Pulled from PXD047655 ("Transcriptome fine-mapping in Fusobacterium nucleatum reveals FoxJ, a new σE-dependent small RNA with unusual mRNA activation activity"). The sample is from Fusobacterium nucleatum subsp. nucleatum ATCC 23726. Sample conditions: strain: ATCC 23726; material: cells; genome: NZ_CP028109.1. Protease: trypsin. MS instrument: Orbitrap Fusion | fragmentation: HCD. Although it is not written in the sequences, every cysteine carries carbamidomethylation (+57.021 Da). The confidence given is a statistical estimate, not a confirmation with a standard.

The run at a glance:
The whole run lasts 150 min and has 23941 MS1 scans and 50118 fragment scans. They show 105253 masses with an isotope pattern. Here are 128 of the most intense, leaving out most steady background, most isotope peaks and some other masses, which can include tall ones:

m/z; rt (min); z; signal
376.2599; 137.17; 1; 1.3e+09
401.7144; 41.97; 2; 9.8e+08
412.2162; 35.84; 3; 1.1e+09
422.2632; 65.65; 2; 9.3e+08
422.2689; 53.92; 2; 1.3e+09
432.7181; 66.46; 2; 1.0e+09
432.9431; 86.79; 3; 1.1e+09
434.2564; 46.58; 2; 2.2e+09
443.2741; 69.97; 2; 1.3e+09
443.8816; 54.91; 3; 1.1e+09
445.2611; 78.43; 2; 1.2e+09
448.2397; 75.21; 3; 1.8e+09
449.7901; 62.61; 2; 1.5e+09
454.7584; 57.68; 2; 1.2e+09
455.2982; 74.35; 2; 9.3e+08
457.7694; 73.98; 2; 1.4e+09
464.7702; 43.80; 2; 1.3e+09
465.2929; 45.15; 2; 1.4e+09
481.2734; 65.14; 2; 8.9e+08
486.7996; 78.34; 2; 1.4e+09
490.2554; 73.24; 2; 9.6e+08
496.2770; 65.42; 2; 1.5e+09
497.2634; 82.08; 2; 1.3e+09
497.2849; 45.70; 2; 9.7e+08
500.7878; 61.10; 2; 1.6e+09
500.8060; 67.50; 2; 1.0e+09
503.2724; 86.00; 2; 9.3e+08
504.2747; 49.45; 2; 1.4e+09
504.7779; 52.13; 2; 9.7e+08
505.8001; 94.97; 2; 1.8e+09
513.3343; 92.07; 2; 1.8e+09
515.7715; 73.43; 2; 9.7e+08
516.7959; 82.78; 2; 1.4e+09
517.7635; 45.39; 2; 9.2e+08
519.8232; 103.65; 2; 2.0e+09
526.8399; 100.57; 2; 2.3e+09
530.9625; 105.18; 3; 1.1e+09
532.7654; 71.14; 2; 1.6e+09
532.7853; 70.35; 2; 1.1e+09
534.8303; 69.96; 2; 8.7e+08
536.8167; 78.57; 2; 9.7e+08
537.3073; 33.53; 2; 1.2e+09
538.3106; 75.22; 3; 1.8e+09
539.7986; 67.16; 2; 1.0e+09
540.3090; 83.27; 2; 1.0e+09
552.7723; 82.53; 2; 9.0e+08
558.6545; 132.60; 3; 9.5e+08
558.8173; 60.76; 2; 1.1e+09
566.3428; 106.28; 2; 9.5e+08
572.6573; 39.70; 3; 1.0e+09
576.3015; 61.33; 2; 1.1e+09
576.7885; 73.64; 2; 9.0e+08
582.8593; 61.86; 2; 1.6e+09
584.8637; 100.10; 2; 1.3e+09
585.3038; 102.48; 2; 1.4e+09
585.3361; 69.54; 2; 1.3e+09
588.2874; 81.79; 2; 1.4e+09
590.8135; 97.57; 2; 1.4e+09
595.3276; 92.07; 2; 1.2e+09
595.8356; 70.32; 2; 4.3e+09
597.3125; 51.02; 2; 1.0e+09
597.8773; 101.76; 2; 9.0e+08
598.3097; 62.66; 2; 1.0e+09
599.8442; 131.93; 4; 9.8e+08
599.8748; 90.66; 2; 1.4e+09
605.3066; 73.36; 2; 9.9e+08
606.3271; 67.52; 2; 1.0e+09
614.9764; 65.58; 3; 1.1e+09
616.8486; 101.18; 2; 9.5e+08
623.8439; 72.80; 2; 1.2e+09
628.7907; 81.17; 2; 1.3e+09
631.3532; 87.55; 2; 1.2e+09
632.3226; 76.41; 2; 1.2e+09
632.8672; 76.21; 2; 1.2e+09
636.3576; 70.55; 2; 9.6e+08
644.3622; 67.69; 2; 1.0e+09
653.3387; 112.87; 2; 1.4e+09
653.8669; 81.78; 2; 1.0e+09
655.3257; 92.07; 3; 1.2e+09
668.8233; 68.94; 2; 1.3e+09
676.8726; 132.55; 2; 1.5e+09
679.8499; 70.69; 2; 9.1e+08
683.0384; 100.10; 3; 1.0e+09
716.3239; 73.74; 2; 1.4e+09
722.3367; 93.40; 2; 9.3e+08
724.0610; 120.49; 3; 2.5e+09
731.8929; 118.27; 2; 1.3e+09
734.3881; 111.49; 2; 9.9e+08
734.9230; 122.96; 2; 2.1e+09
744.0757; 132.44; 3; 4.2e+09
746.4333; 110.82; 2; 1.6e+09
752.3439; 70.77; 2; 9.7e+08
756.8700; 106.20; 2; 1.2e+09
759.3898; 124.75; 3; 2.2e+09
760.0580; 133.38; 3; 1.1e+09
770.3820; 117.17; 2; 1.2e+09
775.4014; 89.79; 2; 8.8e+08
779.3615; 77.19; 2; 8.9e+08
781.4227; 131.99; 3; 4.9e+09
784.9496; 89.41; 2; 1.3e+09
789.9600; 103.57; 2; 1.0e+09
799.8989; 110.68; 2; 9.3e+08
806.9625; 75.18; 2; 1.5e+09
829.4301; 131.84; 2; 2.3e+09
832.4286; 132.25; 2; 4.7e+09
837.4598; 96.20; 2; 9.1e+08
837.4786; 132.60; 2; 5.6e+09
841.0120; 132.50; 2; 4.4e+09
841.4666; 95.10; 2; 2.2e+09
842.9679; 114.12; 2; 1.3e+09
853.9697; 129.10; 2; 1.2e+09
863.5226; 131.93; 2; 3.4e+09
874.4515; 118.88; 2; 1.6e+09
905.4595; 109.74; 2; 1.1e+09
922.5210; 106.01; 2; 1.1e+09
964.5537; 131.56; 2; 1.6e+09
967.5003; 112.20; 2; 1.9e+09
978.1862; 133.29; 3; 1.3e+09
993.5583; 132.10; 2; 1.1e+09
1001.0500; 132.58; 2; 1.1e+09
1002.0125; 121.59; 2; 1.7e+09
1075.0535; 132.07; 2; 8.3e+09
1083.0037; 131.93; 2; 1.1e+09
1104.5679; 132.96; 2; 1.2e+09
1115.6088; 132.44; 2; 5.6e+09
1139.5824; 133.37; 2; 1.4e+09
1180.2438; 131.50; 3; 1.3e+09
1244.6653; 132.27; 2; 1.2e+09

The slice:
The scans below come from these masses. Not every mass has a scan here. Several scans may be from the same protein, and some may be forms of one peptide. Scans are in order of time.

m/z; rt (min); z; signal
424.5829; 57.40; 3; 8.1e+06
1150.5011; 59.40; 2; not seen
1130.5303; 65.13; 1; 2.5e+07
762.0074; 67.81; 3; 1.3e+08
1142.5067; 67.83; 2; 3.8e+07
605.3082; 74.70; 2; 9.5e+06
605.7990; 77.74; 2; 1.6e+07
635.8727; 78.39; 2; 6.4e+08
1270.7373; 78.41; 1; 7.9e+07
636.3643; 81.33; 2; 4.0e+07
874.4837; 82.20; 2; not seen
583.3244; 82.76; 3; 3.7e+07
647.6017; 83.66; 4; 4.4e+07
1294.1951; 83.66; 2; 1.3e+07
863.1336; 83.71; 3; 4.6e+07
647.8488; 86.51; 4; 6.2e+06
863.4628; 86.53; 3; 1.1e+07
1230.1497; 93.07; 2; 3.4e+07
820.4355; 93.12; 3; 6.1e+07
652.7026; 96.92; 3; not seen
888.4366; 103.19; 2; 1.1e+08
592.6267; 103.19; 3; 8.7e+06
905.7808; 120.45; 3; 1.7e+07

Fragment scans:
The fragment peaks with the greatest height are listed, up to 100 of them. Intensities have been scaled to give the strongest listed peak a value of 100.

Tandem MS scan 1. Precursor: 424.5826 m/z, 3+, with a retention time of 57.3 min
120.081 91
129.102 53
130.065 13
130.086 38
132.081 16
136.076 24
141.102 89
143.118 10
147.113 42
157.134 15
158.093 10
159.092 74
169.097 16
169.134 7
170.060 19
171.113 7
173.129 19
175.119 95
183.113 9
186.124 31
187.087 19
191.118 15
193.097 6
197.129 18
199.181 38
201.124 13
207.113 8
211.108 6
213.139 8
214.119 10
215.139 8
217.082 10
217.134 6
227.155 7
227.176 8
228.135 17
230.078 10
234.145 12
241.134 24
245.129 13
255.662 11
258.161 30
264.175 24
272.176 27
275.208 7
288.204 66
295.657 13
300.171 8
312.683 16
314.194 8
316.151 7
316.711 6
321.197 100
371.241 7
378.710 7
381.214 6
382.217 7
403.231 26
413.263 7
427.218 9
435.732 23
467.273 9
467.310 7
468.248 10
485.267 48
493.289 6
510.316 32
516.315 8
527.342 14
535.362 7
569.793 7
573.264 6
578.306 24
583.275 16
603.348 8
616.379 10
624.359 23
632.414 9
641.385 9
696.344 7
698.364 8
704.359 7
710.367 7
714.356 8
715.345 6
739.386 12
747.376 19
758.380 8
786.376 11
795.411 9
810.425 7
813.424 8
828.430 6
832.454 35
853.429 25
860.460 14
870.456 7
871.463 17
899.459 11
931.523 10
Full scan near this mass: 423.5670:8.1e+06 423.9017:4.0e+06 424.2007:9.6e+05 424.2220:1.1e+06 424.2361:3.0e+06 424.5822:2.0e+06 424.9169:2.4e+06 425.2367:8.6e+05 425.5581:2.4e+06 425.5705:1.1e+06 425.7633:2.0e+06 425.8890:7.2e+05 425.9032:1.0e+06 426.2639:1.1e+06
Interpreted peaks: 147.113: y1+, 616.379: y5+, 832.454: y7+, 931.523: y8+, 227.176: b2+, 129.102: y1-H2O+, 130.086: y1-NH3+, 199.181: a2+
Proposed sequence: ILNVTDREAIK, probability 90%
Source protein: 3-oxoacyl-[acyl-carrier-protein] reductase (fabG, D5RE93)

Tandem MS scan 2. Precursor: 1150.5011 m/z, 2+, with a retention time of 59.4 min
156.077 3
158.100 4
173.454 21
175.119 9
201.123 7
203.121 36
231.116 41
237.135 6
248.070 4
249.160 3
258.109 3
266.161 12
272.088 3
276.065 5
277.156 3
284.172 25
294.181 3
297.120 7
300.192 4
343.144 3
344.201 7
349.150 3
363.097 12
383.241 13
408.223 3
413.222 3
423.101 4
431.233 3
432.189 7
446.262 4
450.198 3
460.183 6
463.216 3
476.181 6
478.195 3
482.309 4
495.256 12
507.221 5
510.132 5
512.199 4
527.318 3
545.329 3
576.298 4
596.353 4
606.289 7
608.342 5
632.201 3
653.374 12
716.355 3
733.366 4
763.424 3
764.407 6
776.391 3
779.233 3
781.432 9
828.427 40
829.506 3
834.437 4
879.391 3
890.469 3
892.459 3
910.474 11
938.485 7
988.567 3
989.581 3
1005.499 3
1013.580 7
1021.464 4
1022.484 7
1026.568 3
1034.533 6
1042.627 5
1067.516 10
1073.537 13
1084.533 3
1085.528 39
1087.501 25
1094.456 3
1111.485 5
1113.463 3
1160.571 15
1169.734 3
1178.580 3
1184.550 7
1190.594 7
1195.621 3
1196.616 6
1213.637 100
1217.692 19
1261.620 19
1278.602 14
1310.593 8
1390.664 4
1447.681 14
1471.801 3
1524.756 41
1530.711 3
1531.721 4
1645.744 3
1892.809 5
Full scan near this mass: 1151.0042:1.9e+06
Interpreted peaks: 284.172: y2+, 383.241: y3+, 482.309: y4+, 596.353: y5+, 653.374: y6+, 781.432: y7+, 910.474: y8+, 1073.537: y9+, 1160.571: y10+, 1261.620: y11+, 1390.664: y12+, 1447.681: y13+, 231.116: b2+, 344.201: b3+, 431.233: b4+, 266.161: y2-H2O+, 764.407: y7-NH3+, 892.459: y8-H2O+, 1530.711: y14-CH4SO+, 1645.744: y15-CH4SO+, 1892.809: y17-CH4SO+, 413.222: b4-H2O+, 203.121: a2+, 300.192: internal VIS, 363.097: internal SCD, 423.101: internal CDM(ox), 476.181: internal ISCD, 478.195: internal YEQG, 510.132: internal SCDM(ox), 1531.721: y14-CH4SO+ M+1
Proposed sequence: MVISCDM(ox)GETSYEQGNVVHK, probability 99%
Source protein: 3-oxoacyl-[acyl-carrier-protein] reductase (fabG, D5RE93)

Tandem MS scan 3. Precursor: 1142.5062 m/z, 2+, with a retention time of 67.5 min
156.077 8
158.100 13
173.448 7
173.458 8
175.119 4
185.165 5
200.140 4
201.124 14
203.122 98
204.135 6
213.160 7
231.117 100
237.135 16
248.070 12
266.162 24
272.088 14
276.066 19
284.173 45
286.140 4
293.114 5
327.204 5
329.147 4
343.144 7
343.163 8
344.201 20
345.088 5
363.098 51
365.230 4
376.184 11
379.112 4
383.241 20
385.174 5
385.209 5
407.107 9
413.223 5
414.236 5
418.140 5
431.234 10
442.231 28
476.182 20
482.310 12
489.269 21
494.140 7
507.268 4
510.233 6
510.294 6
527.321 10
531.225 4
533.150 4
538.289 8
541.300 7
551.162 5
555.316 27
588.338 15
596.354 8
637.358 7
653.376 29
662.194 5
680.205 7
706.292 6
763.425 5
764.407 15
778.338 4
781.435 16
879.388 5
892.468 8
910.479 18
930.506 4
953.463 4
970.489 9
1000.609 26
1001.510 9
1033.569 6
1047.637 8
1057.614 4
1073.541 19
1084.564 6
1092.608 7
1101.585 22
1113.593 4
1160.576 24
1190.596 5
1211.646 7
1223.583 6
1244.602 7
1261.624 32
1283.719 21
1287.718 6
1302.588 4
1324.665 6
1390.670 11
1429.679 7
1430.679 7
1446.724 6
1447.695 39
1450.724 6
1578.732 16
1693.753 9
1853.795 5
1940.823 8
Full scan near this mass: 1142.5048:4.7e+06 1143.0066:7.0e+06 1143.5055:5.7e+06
Compared with scan 2, the neutral mass is about 15.99 Da lighter. Recurring here: scan 2's y6+, y7+, y8+, y9+, y10+, y11+, y12+ and y13+.
Interpreted peaks: 284.173: y2+, 383.241: y3+, 482.310: y4+, 596.354: y5+, 653.376: y6+, 781.435: y7+, 910.479: y8+, 1073.541: y9+, 1160.576: y10+, 1261.624: y11+, 1390.670: y12+, 1447.695: y13+, 1578.732: y14+, 1693.753: y15+, 1853.795: y16+, 1940.823: y17+, 231.117: b2+, 344.201: b3+, 431.234: b4+, 706.292: b6+, 266.162: y2-H2O+, 365.230: y3-H2O+, 764.407: y7-NH3+, 892.468: y8-H2O+, 1244.602: y11-NH3+, 1429.679: y13-H2O+, 413.223: b4-H2O+, 203.122: a2+, 185.165: internal VI-CO, 201.124: internal IS, 213.160: internal VI, 237.135: internal VH, 248.070: internal SC, 276.066: internal CD, 293.114: internal YE, 345.088: internal SCD-H2O, 363.098: internal SCD, 407.107: internal CDM, 476.182: internal ISCD, 494.140: internal SCDM, 1430.679: y13-H2O+ M+1
Proposed sequence: MVISCDMGETSYEQGNVVHK, probability 99%
Source protein: 3-oxoacyl-[acyl-carrier-protein] reductase (fabG, D5RE93)

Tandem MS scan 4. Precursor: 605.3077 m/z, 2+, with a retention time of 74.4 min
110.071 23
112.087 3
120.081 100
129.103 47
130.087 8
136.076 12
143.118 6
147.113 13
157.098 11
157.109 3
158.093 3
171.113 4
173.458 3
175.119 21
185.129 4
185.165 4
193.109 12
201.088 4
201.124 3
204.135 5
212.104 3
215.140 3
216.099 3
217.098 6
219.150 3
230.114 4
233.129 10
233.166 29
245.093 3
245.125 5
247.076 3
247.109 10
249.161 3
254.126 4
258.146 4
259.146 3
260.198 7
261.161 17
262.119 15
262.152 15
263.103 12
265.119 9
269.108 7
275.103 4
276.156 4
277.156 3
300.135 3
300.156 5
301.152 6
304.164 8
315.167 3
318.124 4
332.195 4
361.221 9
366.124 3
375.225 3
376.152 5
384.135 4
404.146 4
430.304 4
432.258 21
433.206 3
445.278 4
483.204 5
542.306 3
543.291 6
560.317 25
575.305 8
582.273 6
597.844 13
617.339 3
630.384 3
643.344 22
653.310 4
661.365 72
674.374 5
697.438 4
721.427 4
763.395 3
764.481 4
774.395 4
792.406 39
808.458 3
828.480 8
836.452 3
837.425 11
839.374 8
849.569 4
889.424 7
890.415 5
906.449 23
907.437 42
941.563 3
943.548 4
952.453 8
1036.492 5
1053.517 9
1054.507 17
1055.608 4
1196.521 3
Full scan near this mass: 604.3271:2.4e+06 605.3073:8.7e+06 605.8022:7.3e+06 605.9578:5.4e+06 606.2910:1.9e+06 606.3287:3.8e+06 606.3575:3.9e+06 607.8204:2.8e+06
Interpreted peaks: 175.119: y1+, 262.152: y2+, 361.221: y3+, 432.258: y4+, 560.317: y5+, 661.365: y6+, 792.406: y7+, 906.449: y8+, 1053.517: y9+, 157.098: b2+, 304.164: b3+, 157.109: y1-H2O+, 158.093: y1-NH3+, 245.125: y2-NH3+, 542.306: y5-H2O+, 543.291: y5-NH3+, 774.395: y7-H2O+, 889.424: y8-NH3+, 1036.492: y9-NH3+, 129.103: a2+, 143.118: internal AV-CO, 171.113: internal AV, 212.104: internal TQ-H2O, 230.114: internal TQ, 258.146: internal AVS, 262.119: internal FN, 301.152: internal TQA, 112.087: R-NH3 immonium, 120.081: F immonium
Proposed sequence: GVFNMTQAVSR, probability 99%
Source protein: 3-oxoacyl-[acyl-carrier-protein] reductase (fabG, D5RE93)

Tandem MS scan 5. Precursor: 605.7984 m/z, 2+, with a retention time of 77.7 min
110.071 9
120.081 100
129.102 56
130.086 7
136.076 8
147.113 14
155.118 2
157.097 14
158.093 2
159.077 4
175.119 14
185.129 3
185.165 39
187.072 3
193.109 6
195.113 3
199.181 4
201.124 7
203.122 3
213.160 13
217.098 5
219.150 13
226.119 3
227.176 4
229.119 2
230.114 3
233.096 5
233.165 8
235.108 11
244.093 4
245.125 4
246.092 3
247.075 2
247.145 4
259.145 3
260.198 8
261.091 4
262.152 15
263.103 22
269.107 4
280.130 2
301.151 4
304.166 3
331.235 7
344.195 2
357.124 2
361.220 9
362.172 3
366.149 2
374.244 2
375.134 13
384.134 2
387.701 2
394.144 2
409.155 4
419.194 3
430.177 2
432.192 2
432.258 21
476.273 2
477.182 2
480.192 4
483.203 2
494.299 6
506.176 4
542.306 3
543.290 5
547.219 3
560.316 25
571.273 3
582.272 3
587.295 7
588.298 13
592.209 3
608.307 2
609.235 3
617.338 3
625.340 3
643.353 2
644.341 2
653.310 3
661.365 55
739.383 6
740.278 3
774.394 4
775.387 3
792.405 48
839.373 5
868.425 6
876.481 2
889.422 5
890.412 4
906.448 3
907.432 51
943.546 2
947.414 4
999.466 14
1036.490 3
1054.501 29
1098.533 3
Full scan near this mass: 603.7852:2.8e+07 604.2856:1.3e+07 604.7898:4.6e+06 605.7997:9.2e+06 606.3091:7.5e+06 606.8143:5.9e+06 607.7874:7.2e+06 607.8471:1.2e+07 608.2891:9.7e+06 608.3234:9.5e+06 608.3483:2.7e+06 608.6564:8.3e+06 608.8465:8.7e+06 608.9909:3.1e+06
Relative to scan 4, this peptide measures about 0.98 Da heavier. Recurring here: scan 4's b3+, y1+, y2+, y3+, y4+, y5+, y6+ and y7+. Moved by the same mass: that scan's y8+ to 907.432, y9+ to 1054.501.
Interpreted peaks: 175.119: y1+, 262.152: y2+, 361.220: y3+, 432.258: y4+, 560.316: y5+, 661.365: y6+, 792.405: y7+, 907.432: y8+, 1054.501: y9+, 157.097: b2+, 304.166: b3+, 419.194: b4+, 158.093: y1-NH3+, 245.125: y2-NH3+, 344.195: y3-NH3+, 542.306: y5-H2O+, 543.290: y5-NH3+, 643.353: y6-H2O+, 644.341: y6-NH3+, 774.394: y7-H2O+, 387.701: y7-H2O++, 889.422: y8-H2O+, 890.412: y8-NH3+, 129.102: a2+, 219.150: internal VF-CO, 230.114: internal TQ, 233.096: internal MT, 235.108: internal FN(deam)-CO, 247.075: internal N(deam)M, 247.145: internal VF, 263.103: internal FN(deam), 301.151: internal TQA, 362.172: internal VFN(deam), 394.144: internal FN(deam)M, 432.192: internal MTQA, 120.081: F immonium
Proposed sequence: GVFN(deam)MTQAVSR, probability 99%
Source protein: 3-oxoacyl-[acyl-carrier-protein] reductase (fabG, D5RE93)

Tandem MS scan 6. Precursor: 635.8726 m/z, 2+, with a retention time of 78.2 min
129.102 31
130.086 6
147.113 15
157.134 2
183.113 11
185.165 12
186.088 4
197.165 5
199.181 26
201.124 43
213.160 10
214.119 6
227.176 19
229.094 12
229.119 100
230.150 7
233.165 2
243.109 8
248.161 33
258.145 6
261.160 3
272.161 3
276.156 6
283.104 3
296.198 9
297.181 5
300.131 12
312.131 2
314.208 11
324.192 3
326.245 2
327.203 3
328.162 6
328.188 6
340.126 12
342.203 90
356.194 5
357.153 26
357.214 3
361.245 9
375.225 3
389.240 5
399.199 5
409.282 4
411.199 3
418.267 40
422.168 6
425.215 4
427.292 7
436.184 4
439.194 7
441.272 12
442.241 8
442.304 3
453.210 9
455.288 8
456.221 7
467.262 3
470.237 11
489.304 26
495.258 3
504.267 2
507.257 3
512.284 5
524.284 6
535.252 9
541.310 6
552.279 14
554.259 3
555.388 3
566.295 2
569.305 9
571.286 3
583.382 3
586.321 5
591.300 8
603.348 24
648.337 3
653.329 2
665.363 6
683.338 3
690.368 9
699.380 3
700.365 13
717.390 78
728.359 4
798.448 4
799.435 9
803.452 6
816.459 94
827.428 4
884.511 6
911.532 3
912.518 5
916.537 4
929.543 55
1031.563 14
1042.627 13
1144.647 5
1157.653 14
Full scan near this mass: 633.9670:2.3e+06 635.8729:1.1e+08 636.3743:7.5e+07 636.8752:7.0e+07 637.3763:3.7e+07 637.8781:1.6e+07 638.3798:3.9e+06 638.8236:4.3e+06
Interpreted peaks: 147.113: y1+, 248.161: y2+, 361.245: y3+, 418.267: y4+, 489.304: y5+, 603.348: y6+, 717.390: y7+, 816.459: y8+, 929.543: y9+, 1042.627: y10+, 1157.653: y11+, 229.119: b2+, 342.203: b3+, 455.288: b4+, 129.102: y1-H2O+, 130.086: y1-NH3+, 230.150: y2-H2O+, 586.321: y6-NH3+, 699.380: y7-H2O+, 700.365: y7-NH3+, 798.448: y8-H2O+, 799.435: y8-NH3+, 911.532: y9-H2O+, 912.518: y9-NH3+, 324.192: b3-H2O+, 201.124: a2+, 314.208: a3+, 427.292: a4+, 185.165: internal LV-CO, 186.088: internal NA, 199.181: internal IL-CO, 213.160: internal LV, 214.119: internal VN, 227.176: internal IL, 229.094: internal NN, 243.109: internal NAG, 272.161: internal GIT, 300.131: internal NNA, 326.245: internal ILV, 327.203: internal LVN, 328.162: internal VNN, 356.194: internal NAGI, 357.153: internal NNAG, 399.199: internal VNNA, 441.272: internal DILV
Proposed sequence: IDILVNNAGITK, probability 99%
Source protein: 3-oxoacyl-[acyl-carrier-protein] reductase (fabG, D5RE93)

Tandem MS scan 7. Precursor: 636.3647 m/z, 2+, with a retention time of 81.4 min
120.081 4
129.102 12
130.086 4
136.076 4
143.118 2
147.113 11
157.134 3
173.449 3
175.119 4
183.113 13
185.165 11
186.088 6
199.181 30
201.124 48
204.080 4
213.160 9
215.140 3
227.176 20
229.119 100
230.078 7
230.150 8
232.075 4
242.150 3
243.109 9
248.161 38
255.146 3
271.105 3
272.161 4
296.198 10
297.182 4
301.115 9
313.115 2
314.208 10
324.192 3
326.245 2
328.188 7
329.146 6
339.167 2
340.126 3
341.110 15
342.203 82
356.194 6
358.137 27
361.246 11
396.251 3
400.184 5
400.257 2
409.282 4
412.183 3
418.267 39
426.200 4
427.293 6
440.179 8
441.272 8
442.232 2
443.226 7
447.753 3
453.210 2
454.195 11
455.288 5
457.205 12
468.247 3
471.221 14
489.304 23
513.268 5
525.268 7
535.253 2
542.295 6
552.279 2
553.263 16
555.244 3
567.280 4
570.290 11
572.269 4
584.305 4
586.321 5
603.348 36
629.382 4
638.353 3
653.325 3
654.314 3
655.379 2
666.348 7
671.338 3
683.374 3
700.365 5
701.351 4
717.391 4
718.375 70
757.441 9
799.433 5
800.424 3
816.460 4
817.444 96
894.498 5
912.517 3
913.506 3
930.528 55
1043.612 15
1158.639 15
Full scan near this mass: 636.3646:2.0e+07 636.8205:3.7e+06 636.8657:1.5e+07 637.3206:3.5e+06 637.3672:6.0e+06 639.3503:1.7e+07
Against scan 6, the neutral mass is about 0.98 Da heavier. Shared peaks include scan 6's b3+, b4+, y1+, y2+, y3+, y4+, y5+ and y6+. Moved by the same mass: that scan's y7+ to 718.375, y8+ to 817.444, y9+ to 930.528, y10+ to 1043.612, y11+ to 1158.639.
Interpreted peaks: 147.113: y1+, 248.161: y2+, 361.246: y3+, 418.267: y4+, 489.304: y5+, 603.348: y6+, 718.375: y7+, 817.444: y8+, 930.528: y9+, 1043.612: y10+, 1158.639: y11+, 229.119: b2+, 342.203: b3+, 455.288: b4+, 129.102: y1-H2O+, 130.086: y1-NH3+, 230.150: y2-H2O+, 400.257: y4-H2O+, 586.321: y6-NH3+, 700.365: y7-H2O+, 701.351: y7-NH3+, 799.433: y8-H2O+, 800.424: y8-NH3+, 912.517: y9-H2O+, 913.506: y9-NH3+, 324.192: b3-H2O+, 201.124: a2+, 314.208: a3+, 427.293: a4+, 185.165: internal LV-CO, 186.088: internal NA, 199.181: internal IL-CO, 213.160: internal LV, 215.140: internal IT, 227.176: internal IL, 230.078: internal N(deam)N, 242.150: internal AGI, 243.109: internal NAG, 272.161: internal GIT, 301.115: internal N(deam)NA, 326.245: internal ILV, 328.188: internal LVN(deam), 329.146: internal VN(deam)N, 356.194: internal NAGI, 358.137: internal N(deam)NAG, 400.184: internal VN(deam)NA, 441.272: internal DILV, 442.232: internal LVN(deam)N
Proposed sequence: IDILVN(deam)NAGITK, probability 98%
Source protein: 3-oxoacyl-[acyl-carrier-protein] reductase (fabG, D5RE93)

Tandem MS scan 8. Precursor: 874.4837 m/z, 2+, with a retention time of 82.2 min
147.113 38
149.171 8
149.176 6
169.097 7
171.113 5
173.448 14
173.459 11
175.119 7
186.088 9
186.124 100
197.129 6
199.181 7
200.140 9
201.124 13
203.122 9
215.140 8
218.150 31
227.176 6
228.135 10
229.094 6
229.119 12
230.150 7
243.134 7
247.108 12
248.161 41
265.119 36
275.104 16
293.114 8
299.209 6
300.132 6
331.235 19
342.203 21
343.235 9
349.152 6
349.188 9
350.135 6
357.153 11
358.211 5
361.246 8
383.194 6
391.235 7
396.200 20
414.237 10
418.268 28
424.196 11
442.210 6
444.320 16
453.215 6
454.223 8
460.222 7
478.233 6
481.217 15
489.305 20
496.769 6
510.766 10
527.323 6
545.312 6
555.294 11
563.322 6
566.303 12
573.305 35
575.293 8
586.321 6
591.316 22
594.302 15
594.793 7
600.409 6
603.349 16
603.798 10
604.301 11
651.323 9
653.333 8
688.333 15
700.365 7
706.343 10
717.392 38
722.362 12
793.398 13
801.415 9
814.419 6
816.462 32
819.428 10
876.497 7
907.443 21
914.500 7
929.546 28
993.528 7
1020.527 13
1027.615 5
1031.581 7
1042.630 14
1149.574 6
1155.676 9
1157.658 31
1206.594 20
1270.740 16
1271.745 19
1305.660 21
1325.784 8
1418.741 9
Against scan 6, this peptide measures about 477.22 Da heavier. The peaks in common include scan 6's y4+, y5+, y6+, y7+, y8+, y9+, y10+ and y11+. Moved by the same mass: scan 6's b2+ to 706.343 (b6+ here), b3+ to 819.428 (b7+ here).
Interpreted peaks: 147.113: y1+, 248.161: y2+, 361.246: y3+, 418.268: y4+, 489.305: y5+, 603.349: y6+, 717.392: y7+, 816.462: y8+, 929.546: y9+, 1042.630: y10+, 1157.658: y11+, 1270.740: y12+, 293.114: b2+, 350.135: b3+, 478.233: b4+, 591.316: b5+, 706.343: b6+, 819.428: b7+, 1031.581: b9+, 230.150: y2-H2O+, 343.235: y3-H2O+, 586.321: y6-NH3+, 700.365: y7-NH3+, 275.104: b2-H2O+, 460.222: b4-H2O+, 688.333: b6-H2O+, 914.500: b8-H2O+, 265.119: a2+, 563.322: a5+, 171.113: internal GI, 186.088: internal NA, 186.124: internal GK, 197.129: internal IT-H2O, 199.181: internal IL-CO, 201.124: internal ID-CO, 215.140: internal IT, 227.176: internal IL, 229.094: internal NN, 229.119: internal ID, 299.209: internal GKI, 300.132: internal NNA, 342.203: internal IDI, 349.188: internal YGK, 357.153: internal NNAG, 414.237: internal GKID, 1271.745: y12+ M+1
Proposed sequence: EYGKIDILVNNAGITK, probability 99%
Source protein: 3-oxoacyl-[acyl-carrier-protein] reductase (fabG, D5RE93)

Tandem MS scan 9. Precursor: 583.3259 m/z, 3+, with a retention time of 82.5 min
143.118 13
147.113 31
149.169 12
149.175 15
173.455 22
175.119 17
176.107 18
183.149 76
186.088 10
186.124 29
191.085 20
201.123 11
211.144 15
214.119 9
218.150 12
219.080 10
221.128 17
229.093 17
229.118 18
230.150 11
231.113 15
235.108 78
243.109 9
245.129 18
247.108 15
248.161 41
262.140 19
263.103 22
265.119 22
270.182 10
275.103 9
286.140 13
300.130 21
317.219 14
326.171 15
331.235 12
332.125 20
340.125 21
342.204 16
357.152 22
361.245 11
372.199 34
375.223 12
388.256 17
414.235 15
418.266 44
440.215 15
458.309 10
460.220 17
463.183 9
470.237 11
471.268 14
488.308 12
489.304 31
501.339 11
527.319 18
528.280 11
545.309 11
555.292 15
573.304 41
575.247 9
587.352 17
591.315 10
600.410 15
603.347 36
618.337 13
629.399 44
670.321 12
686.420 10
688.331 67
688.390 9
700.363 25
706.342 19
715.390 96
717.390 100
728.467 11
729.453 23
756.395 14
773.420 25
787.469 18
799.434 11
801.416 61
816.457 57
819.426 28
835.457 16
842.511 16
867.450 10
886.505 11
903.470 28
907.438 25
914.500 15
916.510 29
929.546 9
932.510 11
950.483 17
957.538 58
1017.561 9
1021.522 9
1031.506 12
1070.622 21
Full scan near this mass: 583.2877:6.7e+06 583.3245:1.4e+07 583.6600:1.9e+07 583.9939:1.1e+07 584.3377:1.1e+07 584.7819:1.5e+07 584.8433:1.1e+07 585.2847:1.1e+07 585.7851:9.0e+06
Same neutral mass as scan 8, in a different charge state and at about the same time. Shared peaks include scan 8's y2+, y3+, y4+, y5+, y6+, y7+, y8+ and y9+.
Interpreted peaks: 147.113: y1+, 248.161: y2+, 361.245: y3+, 418.266: y4+, 489.304: y5+, 603.347: y6+, 717.390: y7+, 816.457: y8+, 929.546: y9+, 591.315: b5+, 706.342: b6+, 819.426: b7+, 932.510: b8+, 230.150: y2-H2O+, 201.123: y4-NH3++, 700.363: y7-NH3+, 799.434: y8-NH3+, 275.103: b2-H2O+, 332.125: b3-H2O+, 460.220: b4-H2O+, 688.331: b6-H2O+, 914.500: b8-H2O+, 265.119: a2+, 243.109: internal NAG, 300.130: internal NNA, 342.204: internal IDI, 357.152: internal NNAG, 414.235: internal GKID
Proposed sequence: EYGKIDILVNNAGITK, probability 99%
Source protein: 3-oxoacyl-[acyl-carrier-protein] reductase (fabG, D5RE93)

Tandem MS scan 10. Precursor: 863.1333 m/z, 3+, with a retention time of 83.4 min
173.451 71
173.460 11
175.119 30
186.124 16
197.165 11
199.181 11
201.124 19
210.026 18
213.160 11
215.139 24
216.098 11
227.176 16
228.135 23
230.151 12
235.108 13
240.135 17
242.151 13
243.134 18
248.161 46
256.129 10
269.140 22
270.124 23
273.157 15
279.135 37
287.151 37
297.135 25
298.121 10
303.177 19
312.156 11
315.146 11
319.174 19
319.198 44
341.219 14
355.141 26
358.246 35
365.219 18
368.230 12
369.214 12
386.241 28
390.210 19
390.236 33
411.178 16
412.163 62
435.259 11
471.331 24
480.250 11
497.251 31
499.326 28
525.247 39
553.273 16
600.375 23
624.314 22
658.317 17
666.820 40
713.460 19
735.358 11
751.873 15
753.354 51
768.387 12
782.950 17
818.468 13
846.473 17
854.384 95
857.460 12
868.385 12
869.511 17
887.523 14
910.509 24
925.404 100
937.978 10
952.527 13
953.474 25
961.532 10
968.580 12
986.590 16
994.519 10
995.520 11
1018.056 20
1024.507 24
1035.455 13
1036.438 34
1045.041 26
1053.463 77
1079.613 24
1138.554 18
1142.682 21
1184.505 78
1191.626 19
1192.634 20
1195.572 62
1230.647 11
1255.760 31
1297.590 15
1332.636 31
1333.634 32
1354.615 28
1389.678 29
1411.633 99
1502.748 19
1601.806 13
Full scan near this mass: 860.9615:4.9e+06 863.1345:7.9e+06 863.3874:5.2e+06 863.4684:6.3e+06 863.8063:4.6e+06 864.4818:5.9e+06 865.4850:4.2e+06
Interpreted peaks: 248.161: y2+, 319.198: y3+, 390.236: y4+, 768.387: y7+, 953.474: y9+, 1024.507: y10+, 1138.554: y11+, 1195.572: y12+, 1332.636: y13+, 666.820: y13++, 1502.748: y15+, 751.873: y15++, 1601.806: y16+, 937.978: y19++, 994.519: y20++, 1045.041: y21++, 186.124: b2+, 273.157: b3+, 386.241: b4+, 499.326: b5+, 600.375: b6+, 713.460: b7+, 887.523: b9+, 986.590: b10+, 1142.682: b12+, 1255.760: b13+, 846.473: b18++, 910.509: b19++, 1018.056: b21++, 230.151: y2-H2O+, 1192.634: y24-H2O++, 256.129: b3-NH3+, 368.230: b4-H2O+, 369.214: b4-NH3+, 869.511: b9-H2O+, 435.259: b9-H2O++, 968.580: b10-H2O+, 952.527: b20-NH3++, 358.246: a4+, 471.331: a5+, 857.460: parent-NH3+++, 1333.634: y13+ M+1
Proposed sequence: KGSIITLSSVVGLHGNAGQTNYAATK, probability 99%
Source protein: 3-oxoacyl-[acyl-carrier-protein] reductase (fabG, D5RE93)

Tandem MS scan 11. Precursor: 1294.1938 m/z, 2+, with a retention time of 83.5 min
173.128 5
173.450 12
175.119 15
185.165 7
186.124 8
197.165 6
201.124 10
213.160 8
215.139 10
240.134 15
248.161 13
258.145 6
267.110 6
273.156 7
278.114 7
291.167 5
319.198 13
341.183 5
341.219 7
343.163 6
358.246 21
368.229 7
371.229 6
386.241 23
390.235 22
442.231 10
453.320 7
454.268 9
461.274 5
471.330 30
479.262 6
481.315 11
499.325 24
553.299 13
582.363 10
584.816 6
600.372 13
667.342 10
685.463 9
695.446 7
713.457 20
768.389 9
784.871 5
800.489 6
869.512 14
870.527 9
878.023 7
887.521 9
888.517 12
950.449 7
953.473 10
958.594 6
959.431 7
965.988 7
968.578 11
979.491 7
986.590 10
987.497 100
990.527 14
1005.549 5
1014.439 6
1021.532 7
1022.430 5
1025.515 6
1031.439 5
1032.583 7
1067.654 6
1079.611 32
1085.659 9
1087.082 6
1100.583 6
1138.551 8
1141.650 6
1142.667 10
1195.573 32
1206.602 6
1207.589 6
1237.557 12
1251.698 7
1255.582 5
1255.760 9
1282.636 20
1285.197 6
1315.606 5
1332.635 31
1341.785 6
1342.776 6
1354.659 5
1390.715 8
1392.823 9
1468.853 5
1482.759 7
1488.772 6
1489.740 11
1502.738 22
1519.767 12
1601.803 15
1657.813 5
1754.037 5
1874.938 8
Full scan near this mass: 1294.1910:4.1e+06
Same neutral mass as scan 10, at another charge and at about the same time. Shared peaks include scan 10's y4+, y7+, y9+, y11+, y12+, y13+, y15+ and y16+.
Interpreted peaks: 248.161: y2+, 319.198: y3+, 390.235: y4+, 553.299: y5+, 667.342: y6+, 768.389: y7+, 953.473: y9+, 1138.551: y11+, 1195.573: y12+, 1332.635: y13+, 1502.738: y15+, 1601.803: y16+, 1874.938: y19+, 186.124: b2+, 273.156: b3+, 386.241: b4+, 499.325: b5+, 600.372: b6+, 713.457: b7+, 800.489: b8+, 887.521: b9+, 986.590: b10+, 1085.659: b11+, 1255.760: b13+, 1392.823: b14+, 1315.606: y13-NH3+, 368.229: b4-H2O+, 481.315: b5-H2O+, 582.363: b6-H2O+, 695.446: b7-H2O+, 869.512: b9-H2O+, 968.578: b10-H2O+, 1067.654: b11-H2O+, 358.246: a4+, 471.330: a5+, 685.463: a7+, 958.594: a10+, 1285.197: parent-H2O++, 173.128: internal SI-CO, 201.124: internal SI, 215.139: internal IT, 240.134: internal GSI-H2O, 258.145: internal GSI, 278.114: internal NY, 371.229: internal GSII
Proposed sequence: KGSIITLSSVVGLHGNAGQTNYAATK, probability 99%
Source protein: 3-oxoacyl-[acyl-carrier-protein] reductase (fabG, D5RE93)

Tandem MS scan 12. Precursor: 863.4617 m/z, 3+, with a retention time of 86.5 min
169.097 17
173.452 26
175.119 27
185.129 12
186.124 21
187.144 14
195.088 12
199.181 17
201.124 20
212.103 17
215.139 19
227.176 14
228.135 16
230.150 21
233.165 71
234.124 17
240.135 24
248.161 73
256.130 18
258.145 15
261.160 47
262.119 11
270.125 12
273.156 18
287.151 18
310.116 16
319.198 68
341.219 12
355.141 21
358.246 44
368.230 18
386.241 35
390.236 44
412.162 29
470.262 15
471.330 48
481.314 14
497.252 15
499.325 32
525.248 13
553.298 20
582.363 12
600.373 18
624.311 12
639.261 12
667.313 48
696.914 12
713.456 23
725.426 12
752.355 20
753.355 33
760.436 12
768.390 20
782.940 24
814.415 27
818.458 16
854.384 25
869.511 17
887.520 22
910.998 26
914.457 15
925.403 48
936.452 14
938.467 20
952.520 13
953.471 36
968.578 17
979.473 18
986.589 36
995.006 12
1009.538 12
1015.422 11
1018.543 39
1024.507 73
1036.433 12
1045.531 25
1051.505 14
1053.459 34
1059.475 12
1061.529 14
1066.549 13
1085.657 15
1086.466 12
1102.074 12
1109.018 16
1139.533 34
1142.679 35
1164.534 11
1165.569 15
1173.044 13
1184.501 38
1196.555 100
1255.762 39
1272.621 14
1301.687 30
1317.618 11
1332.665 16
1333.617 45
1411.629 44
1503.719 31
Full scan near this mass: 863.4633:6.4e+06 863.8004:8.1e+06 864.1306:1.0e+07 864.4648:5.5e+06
Against scan 10, the neutral mass is about 0.99 Da heavier. The peaks in common include scan 10's b12+, b13+, y2+, y3+, y4+, y7+, y9+ and y10+. Shifted by that mass, divided by the ion's charge: that scan's b19++ to 910.998, b21++ to 1018.543, y11+ to 1139.533, y12+ to 1196.555, y13+ to 1333.617.
Interpreted peaks: 248.161: y2+, 319.198: y3+, 390.236: y4+, 553.298: y5+, 768.390: y7+, 953.471: y9+, 1024.507: y10+, 1139.533: y11+, 1196.555: y12+, 1333.617: y13+, 667.313: y13++, 1503.719: y15+, 938.467: y19++, 995.006: y20++, 1045.531: y21++, 1102.074: y22++, 186.124: b2+, 273.156: b3+, 386.241: b4+, 499.325: b5+, 600.373: b6+, 713.456: b7+, 887.520: b9+, 986.589: b10+, 1085.657: b11+, 1142.679: b12+, 1255.762: b13+, 696.914: b14++, 725.426: b15++, 782.940: b16++, 818.458: b17++, 910.998: b19++, 1018.543: b21++, 230.150: y2-H2O+, 936.452: y9-NH3+, 169.097: b2-NH3+, 256.130: b3-NH3+, 368.230: b4-H2O+, 481.314: b5-H2O+, 582.363: b6-H2O+, 869.511: b9-H2O+, 968.578: b10-H2O+, 952.520: b20-H2O++, 1009.538: b21-H2O++, 358.246: a4+, 471.330: a5+, 187.144: internal IT-CO, 195.088: internal HG, 199.181: internal II-CO, 201.124: internal SI, 215.139: internal IT, 227.176: internal II, 240.135: internal GSI-H2O, 258.145: internal GSI, 310.116: internal HGN(deam)
Proposed sequence: KGSIITLSSVVGLHGN(deam)AGQTNYAATK, probability 99%
Source protein: 3-oxoacyl-[acyl-carrier-protein] reductase (fabG, D5RE93)

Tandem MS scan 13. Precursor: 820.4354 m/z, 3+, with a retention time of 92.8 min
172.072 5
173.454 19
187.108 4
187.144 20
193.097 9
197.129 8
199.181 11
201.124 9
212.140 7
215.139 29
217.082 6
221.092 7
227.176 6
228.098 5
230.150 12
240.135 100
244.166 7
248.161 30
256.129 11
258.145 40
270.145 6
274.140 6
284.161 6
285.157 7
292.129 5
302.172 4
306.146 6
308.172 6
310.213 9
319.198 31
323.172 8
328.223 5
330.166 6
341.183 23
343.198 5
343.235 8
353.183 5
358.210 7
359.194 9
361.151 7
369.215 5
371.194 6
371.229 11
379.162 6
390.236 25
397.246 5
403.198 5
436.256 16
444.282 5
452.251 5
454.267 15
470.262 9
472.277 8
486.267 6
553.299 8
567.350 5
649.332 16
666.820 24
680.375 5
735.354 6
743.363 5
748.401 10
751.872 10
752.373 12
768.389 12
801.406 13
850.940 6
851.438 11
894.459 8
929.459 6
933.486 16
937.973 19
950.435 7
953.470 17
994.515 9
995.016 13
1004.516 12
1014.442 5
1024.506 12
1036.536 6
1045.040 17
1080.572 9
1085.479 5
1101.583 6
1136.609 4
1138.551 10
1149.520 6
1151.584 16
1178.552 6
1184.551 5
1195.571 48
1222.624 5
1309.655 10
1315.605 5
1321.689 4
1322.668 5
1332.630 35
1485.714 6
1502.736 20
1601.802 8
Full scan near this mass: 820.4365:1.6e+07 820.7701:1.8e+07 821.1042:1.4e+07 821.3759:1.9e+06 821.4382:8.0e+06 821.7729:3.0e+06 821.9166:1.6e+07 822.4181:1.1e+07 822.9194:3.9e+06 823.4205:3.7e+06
Relative to scan 11, the neutral mass is about 128.09 Da lighter. The peaks in common include that scan's y5+, y7+, y9+, y11+, y12+, y13+, y15+ and y16+. Shifted by that mass: scan 11's b4+ to 258.145 (b3+ here), b5+ to 371.229 (b4+ here), b6+ to 472.277 (b5+ here).
Interpreted peaks: 248.161: y2+, 319.198: y3+, 390.236: y4+, 553.299: y5+, 768.389: y7+, 953.470: y9+, 1024.506: y10+, 1138.551: y11+, 1195.571: y12+, 1332.630: y13+, 666.820: y13++, 1502.736: y15+, 751.872: y15++, 1601.802: y16+, 801.406: y16++, 850.940: y17++, 894.459: y18++, 937.973: y19++, 994.515: y20++, 1045.040: y21++, 1101.583: y22++, 258.145: b3+, 371.229: b4+, 472.277: b5+, 302.172: y3-NH3+, 187.108: y4-NH3++, 649.332: y6-H2O+, 1178.552: y12-NH3+, 1315.605: y13-NH3+, 1485.714: y15-NH3+, 743.363: y15-NH3++, 929.459: y19-NH3++, 240.135: b3-H2O+, 454.267: b5-H2O+, 567.350: b6-H2O+, 230.150: a3+, 343.235: a4+, 444.282: a5+, 172.072: internal GN, 187.144: internal IT-CO, 197.129: internal IT-H2O, 199.181: internal II-CO, 201.124: internal SI, 215.139: internal IT, 227.176: internal II, 256.129: internal SSV-H2O, 274.140: internal SSV, 306.146: internal YAA, 308.172: internal GLH, 310.213: internal IIT-H2O, 328.223: internal IIT, 343.198: internal SVVG, 361.151: internal TNY-H2O, 379.162: internal TNY, 752.373: y15++ M+1, 851.438: y17++ M+1, 995.016: y20++ M+1
Proposed sequence: GSIITLSSVVGLHGNAGQTNYAATK, probability 99%
Source protein: 3-oxoacyl-[acyl-carrier-protein] reductase (fabG, D5RE93)

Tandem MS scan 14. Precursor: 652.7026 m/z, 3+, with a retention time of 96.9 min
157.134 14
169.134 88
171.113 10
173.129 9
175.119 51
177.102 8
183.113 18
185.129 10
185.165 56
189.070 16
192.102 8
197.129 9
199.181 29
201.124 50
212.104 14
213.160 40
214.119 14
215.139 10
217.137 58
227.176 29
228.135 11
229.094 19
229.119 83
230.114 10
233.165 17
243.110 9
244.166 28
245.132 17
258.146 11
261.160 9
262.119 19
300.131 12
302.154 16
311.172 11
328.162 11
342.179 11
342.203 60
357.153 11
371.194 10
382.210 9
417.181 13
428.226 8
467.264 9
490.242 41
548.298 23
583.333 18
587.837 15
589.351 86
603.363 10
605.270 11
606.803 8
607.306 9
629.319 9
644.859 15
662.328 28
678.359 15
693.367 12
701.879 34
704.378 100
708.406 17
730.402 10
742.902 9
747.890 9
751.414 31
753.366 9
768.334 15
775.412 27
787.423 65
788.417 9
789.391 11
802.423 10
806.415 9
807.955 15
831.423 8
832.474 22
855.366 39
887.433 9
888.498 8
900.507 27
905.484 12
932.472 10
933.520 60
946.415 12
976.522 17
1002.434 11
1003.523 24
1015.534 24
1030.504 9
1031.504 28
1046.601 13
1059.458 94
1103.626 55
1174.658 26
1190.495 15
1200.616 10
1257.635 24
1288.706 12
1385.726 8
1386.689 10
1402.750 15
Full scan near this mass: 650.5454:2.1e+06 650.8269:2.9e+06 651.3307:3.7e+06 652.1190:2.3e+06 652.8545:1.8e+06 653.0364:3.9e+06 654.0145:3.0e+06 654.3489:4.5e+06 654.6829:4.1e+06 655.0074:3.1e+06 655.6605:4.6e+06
Relative to scan 6, this peptide measures about 685.36 Da heavier. Recurring here: scan 6's b2+ and b3+. Moved by the same mass: scan 6's y1+ to 832.474 (y7+ here), y2+ to 933.520 (y8+ here), y3+ to 1046.601 (y9+ here), y4+ to 1103.626 (y10+ here), y5+ to 1174.658 (y11+ here).
Interpreted peaks: 175.119: y1+, 589.351: y5+, 704.378: y6+, 832.474: y7+, 933.520: y8+, 467.264: y8++, 1046.601: y9+, 1103.626: y10+, 1174.658: y11+, 587.837: y11++, 1288.706: y12+, 644.859: y12++, 1402.750: y13+, 701.879: y13++, 751.414: y14++, 807.955: y15++, 229.119: b2+, 342.203: b3+, 1385.726: y13-NH3+, 693.367: y13-NH3++, 742.902: y14-NH3++, 201.124: a2+, 243.110: internal NAG, 300.131: internal NNA, 328.162: internal VNN, 357.153: internal NNAG
Proposed sequence: IDILVNNAGITKDGLLMR, probability 99%
Source protein: 3-oxoacyl-[acyl-carrier-protein] reductase (fabG, D5RE93)
Apparently also in the isolation window: LMGFSYDWER (2+), giving 245.132: b2+, 302.154: b3+, 490.242: y3+, 605.270: y4+, 768.334: y5+, 855.366: y6+, 1002.434: y7+, 1059.458: y8+, 1190.495: y9+

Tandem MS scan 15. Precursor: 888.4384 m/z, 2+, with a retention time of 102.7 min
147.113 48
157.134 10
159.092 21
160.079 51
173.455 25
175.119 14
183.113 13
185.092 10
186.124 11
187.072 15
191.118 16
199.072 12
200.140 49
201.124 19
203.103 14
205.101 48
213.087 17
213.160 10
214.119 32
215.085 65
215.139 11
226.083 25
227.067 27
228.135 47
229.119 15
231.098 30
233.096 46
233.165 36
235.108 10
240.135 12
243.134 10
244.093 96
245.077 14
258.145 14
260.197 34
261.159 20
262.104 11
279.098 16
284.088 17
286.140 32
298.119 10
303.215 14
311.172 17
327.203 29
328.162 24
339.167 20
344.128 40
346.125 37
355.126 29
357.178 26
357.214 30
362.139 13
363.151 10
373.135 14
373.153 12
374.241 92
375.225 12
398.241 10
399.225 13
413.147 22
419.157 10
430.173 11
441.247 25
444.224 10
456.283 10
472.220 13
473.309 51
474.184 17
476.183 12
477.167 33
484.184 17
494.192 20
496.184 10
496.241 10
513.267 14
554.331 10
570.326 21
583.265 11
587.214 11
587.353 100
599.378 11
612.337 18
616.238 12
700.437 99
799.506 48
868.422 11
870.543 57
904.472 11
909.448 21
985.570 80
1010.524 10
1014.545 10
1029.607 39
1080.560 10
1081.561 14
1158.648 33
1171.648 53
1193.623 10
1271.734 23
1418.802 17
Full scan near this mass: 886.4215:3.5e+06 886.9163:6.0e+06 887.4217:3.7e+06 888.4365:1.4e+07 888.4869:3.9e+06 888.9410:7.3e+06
Interpreted peaks: 147.113: y1+, 260.197: y2+, 374.241: y3+, 473.309: y4+, 587.353: y5+, 700.437: y6+, 799.506: y7+, 870.543: y8+, 985.570: y9+, 1171.648: y10+, 233.096: b2+, 362.139: b3+, 477.167: b4+, 357.214: y3-NH3+, 456.283: y4-NH3+, 570.326: y5-NH3+, 215.085: b2-H2O+, 344.128: b3-H2O+, 587.214: b5-H2O+, 205.101: a2+, 286.140: internal DAV, 327.203: internal VIN, 328.162: internal NVN, 346.125: internal TED, 355.126: internal EDQ-H2O, 373.135: internal EDQ, 373.153: internal WDA, 398.241: internal AVIN, 399.225: internal DAVI, 430.173: internal DQW, 441.247: internal INVN, 472.220: internal WDAV, 474.184: internal TEDQ, 159.092: W immonium
Proposed sequence: MTEDQWDAVINVNLK, probability 99%
Source protein: 3-oxoacyl-[acyl-carrier-protein] reductase (fabG, D5RE93)

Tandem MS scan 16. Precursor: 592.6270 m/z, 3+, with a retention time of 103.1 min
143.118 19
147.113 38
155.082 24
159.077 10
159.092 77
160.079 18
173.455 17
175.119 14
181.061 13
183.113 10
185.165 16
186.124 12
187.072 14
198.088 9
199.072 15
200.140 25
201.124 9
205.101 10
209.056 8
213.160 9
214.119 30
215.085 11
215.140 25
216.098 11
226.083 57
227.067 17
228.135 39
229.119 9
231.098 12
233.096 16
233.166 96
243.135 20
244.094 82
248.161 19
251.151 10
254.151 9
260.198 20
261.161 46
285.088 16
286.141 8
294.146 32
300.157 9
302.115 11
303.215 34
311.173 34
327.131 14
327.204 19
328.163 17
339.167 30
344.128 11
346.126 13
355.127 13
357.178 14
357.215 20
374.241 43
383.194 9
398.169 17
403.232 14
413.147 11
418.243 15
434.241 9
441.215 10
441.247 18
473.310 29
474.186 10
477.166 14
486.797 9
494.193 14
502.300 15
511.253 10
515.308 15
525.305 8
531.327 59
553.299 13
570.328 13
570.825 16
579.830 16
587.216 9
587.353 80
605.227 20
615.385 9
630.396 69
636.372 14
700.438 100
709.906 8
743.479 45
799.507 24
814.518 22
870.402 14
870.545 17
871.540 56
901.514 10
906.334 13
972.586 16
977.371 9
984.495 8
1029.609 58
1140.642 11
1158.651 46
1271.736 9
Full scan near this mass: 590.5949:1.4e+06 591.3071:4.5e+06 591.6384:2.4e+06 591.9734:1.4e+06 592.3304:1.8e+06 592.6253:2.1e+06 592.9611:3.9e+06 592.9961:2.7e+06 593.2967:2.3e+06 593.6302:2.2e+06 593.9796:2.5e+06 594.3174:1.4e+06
The same neutral mass as scan 15, at another charge and at about the same time. The peaks in common include that scan's y1+, y2+, y3+, y4+, y5+, y6+, y7+ and y8+.
Interpreted peaks: 147.113: y1+, 260.198: y2+, 374.241: y3+, 473.310: y4+, 587.353: y5+, 700.438: y6+, 799.507: y7+, 870.545: y8+, 233.096: b2+, 477.166: b4+, 605.227: b5+, 906.334: b7+, 977.371: b8+, 357.215: y3-NH3+, 570.328: y5-NH3+, 215.085: b2-H2O+, 344.128: b3-H2O+, 587.216: b5-H2O+, 205.101: a2+, 286.141: internal DAV, 327.204: internal VIN, 328.163: internal NVN, 346.126: internal TED, 441.247: internal INVN, 474.186: internal TEDQ, 159.092: W immonium
Proposed sequence: MTEDQWDAVINVNLK, probability 99%
Source protein: 3-oxoacyl-[acyl-carrier-protein] reductase (fabG, D5RE93)
Apparently also in the isolation window: ENIFLEGTGALVLDRK (3+), giving 244.094: b2+, 303.215: y2+, 357.178: b3+, 418.243: y3+, 531.327: y4+, 630.396: y5+, 743.479: y6+, 814.518: y7+, 871.540: y8+, 972.586: y9+, 1029.609: y10+, 1158.651: y11+, 1271.736: y12+

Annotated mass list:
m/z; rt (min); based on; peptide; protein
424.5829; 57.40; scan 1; ILNVTDREAIK; fabG
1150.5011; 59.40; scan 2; MVISCDM(ox)GETSYEQGNVVHK; fabG
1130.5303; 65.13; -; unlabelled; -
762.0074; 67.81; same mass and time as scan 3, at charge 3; MVISCDMGETSYEQGNVVHK; fabG
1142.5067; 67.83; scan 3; MVISCDMGETSYEQGNVVHK; fabG
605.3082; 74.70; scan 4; GVFNMTQAVSR; fabG
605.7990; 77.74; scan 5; GVFN(deam)MTQAVSR; fabG
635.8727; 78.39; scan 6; IDILVNNAGITK; fabG
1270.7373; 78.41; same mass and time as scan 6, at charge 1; IDILVNNAGITK; fabG
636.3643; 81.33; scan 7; IDILVN(deam)NAGITK; fabG
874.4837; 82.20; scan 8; EYGKIDILVNNAGITK; fabG
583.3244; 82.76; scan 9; EYGKIDILVNNAGITK; fabG
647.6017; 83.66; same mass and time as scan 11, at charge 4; KGSIITLSSVVGLHGNAGQTNYAATK; fabG
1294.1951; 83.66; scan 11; KGSIITLSSVVGLHGNAGQTNYAATK; fabG
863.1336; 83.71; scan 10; KGSIITLSSVVGLHGNAGQTNYAATK; fabG
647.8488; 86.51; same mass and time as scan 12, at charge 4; KGSIITLSSVVGLHGN(deam)AGQTNYAATK; fabG
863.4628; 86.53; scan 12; KGSIITLSSVVGLHGN(deam)AGQTNYAATK; fabG
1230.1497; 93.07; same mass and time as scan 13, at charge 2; GSIITLSSVVGLHGNAGQTNYAATK; fabG
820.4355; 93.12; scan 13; GSIITLSSVVGLHGNAGQTNYAATK; fabG
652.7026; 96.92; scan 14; IDILVNNAGITKDGLLMR; fabG
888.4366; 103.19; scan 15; MTEDQWDAVINVNLK; fabG
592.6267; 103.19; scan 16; MTEDQWDAVINVNLK; fabG
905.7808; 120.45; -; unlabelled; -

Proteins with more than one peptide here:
- Scans 1, 2, 3, 4, 5, 6, 7, 8, 9, 10, 11, 12, 13, 14, 15 and 16: 9 peptides of 3-oxoacyl-[acyl-carrier-protein] reductase (fabG, D5RE93). These scans cover residues 37-67, 76-123 and 130-155 of its 243 residues.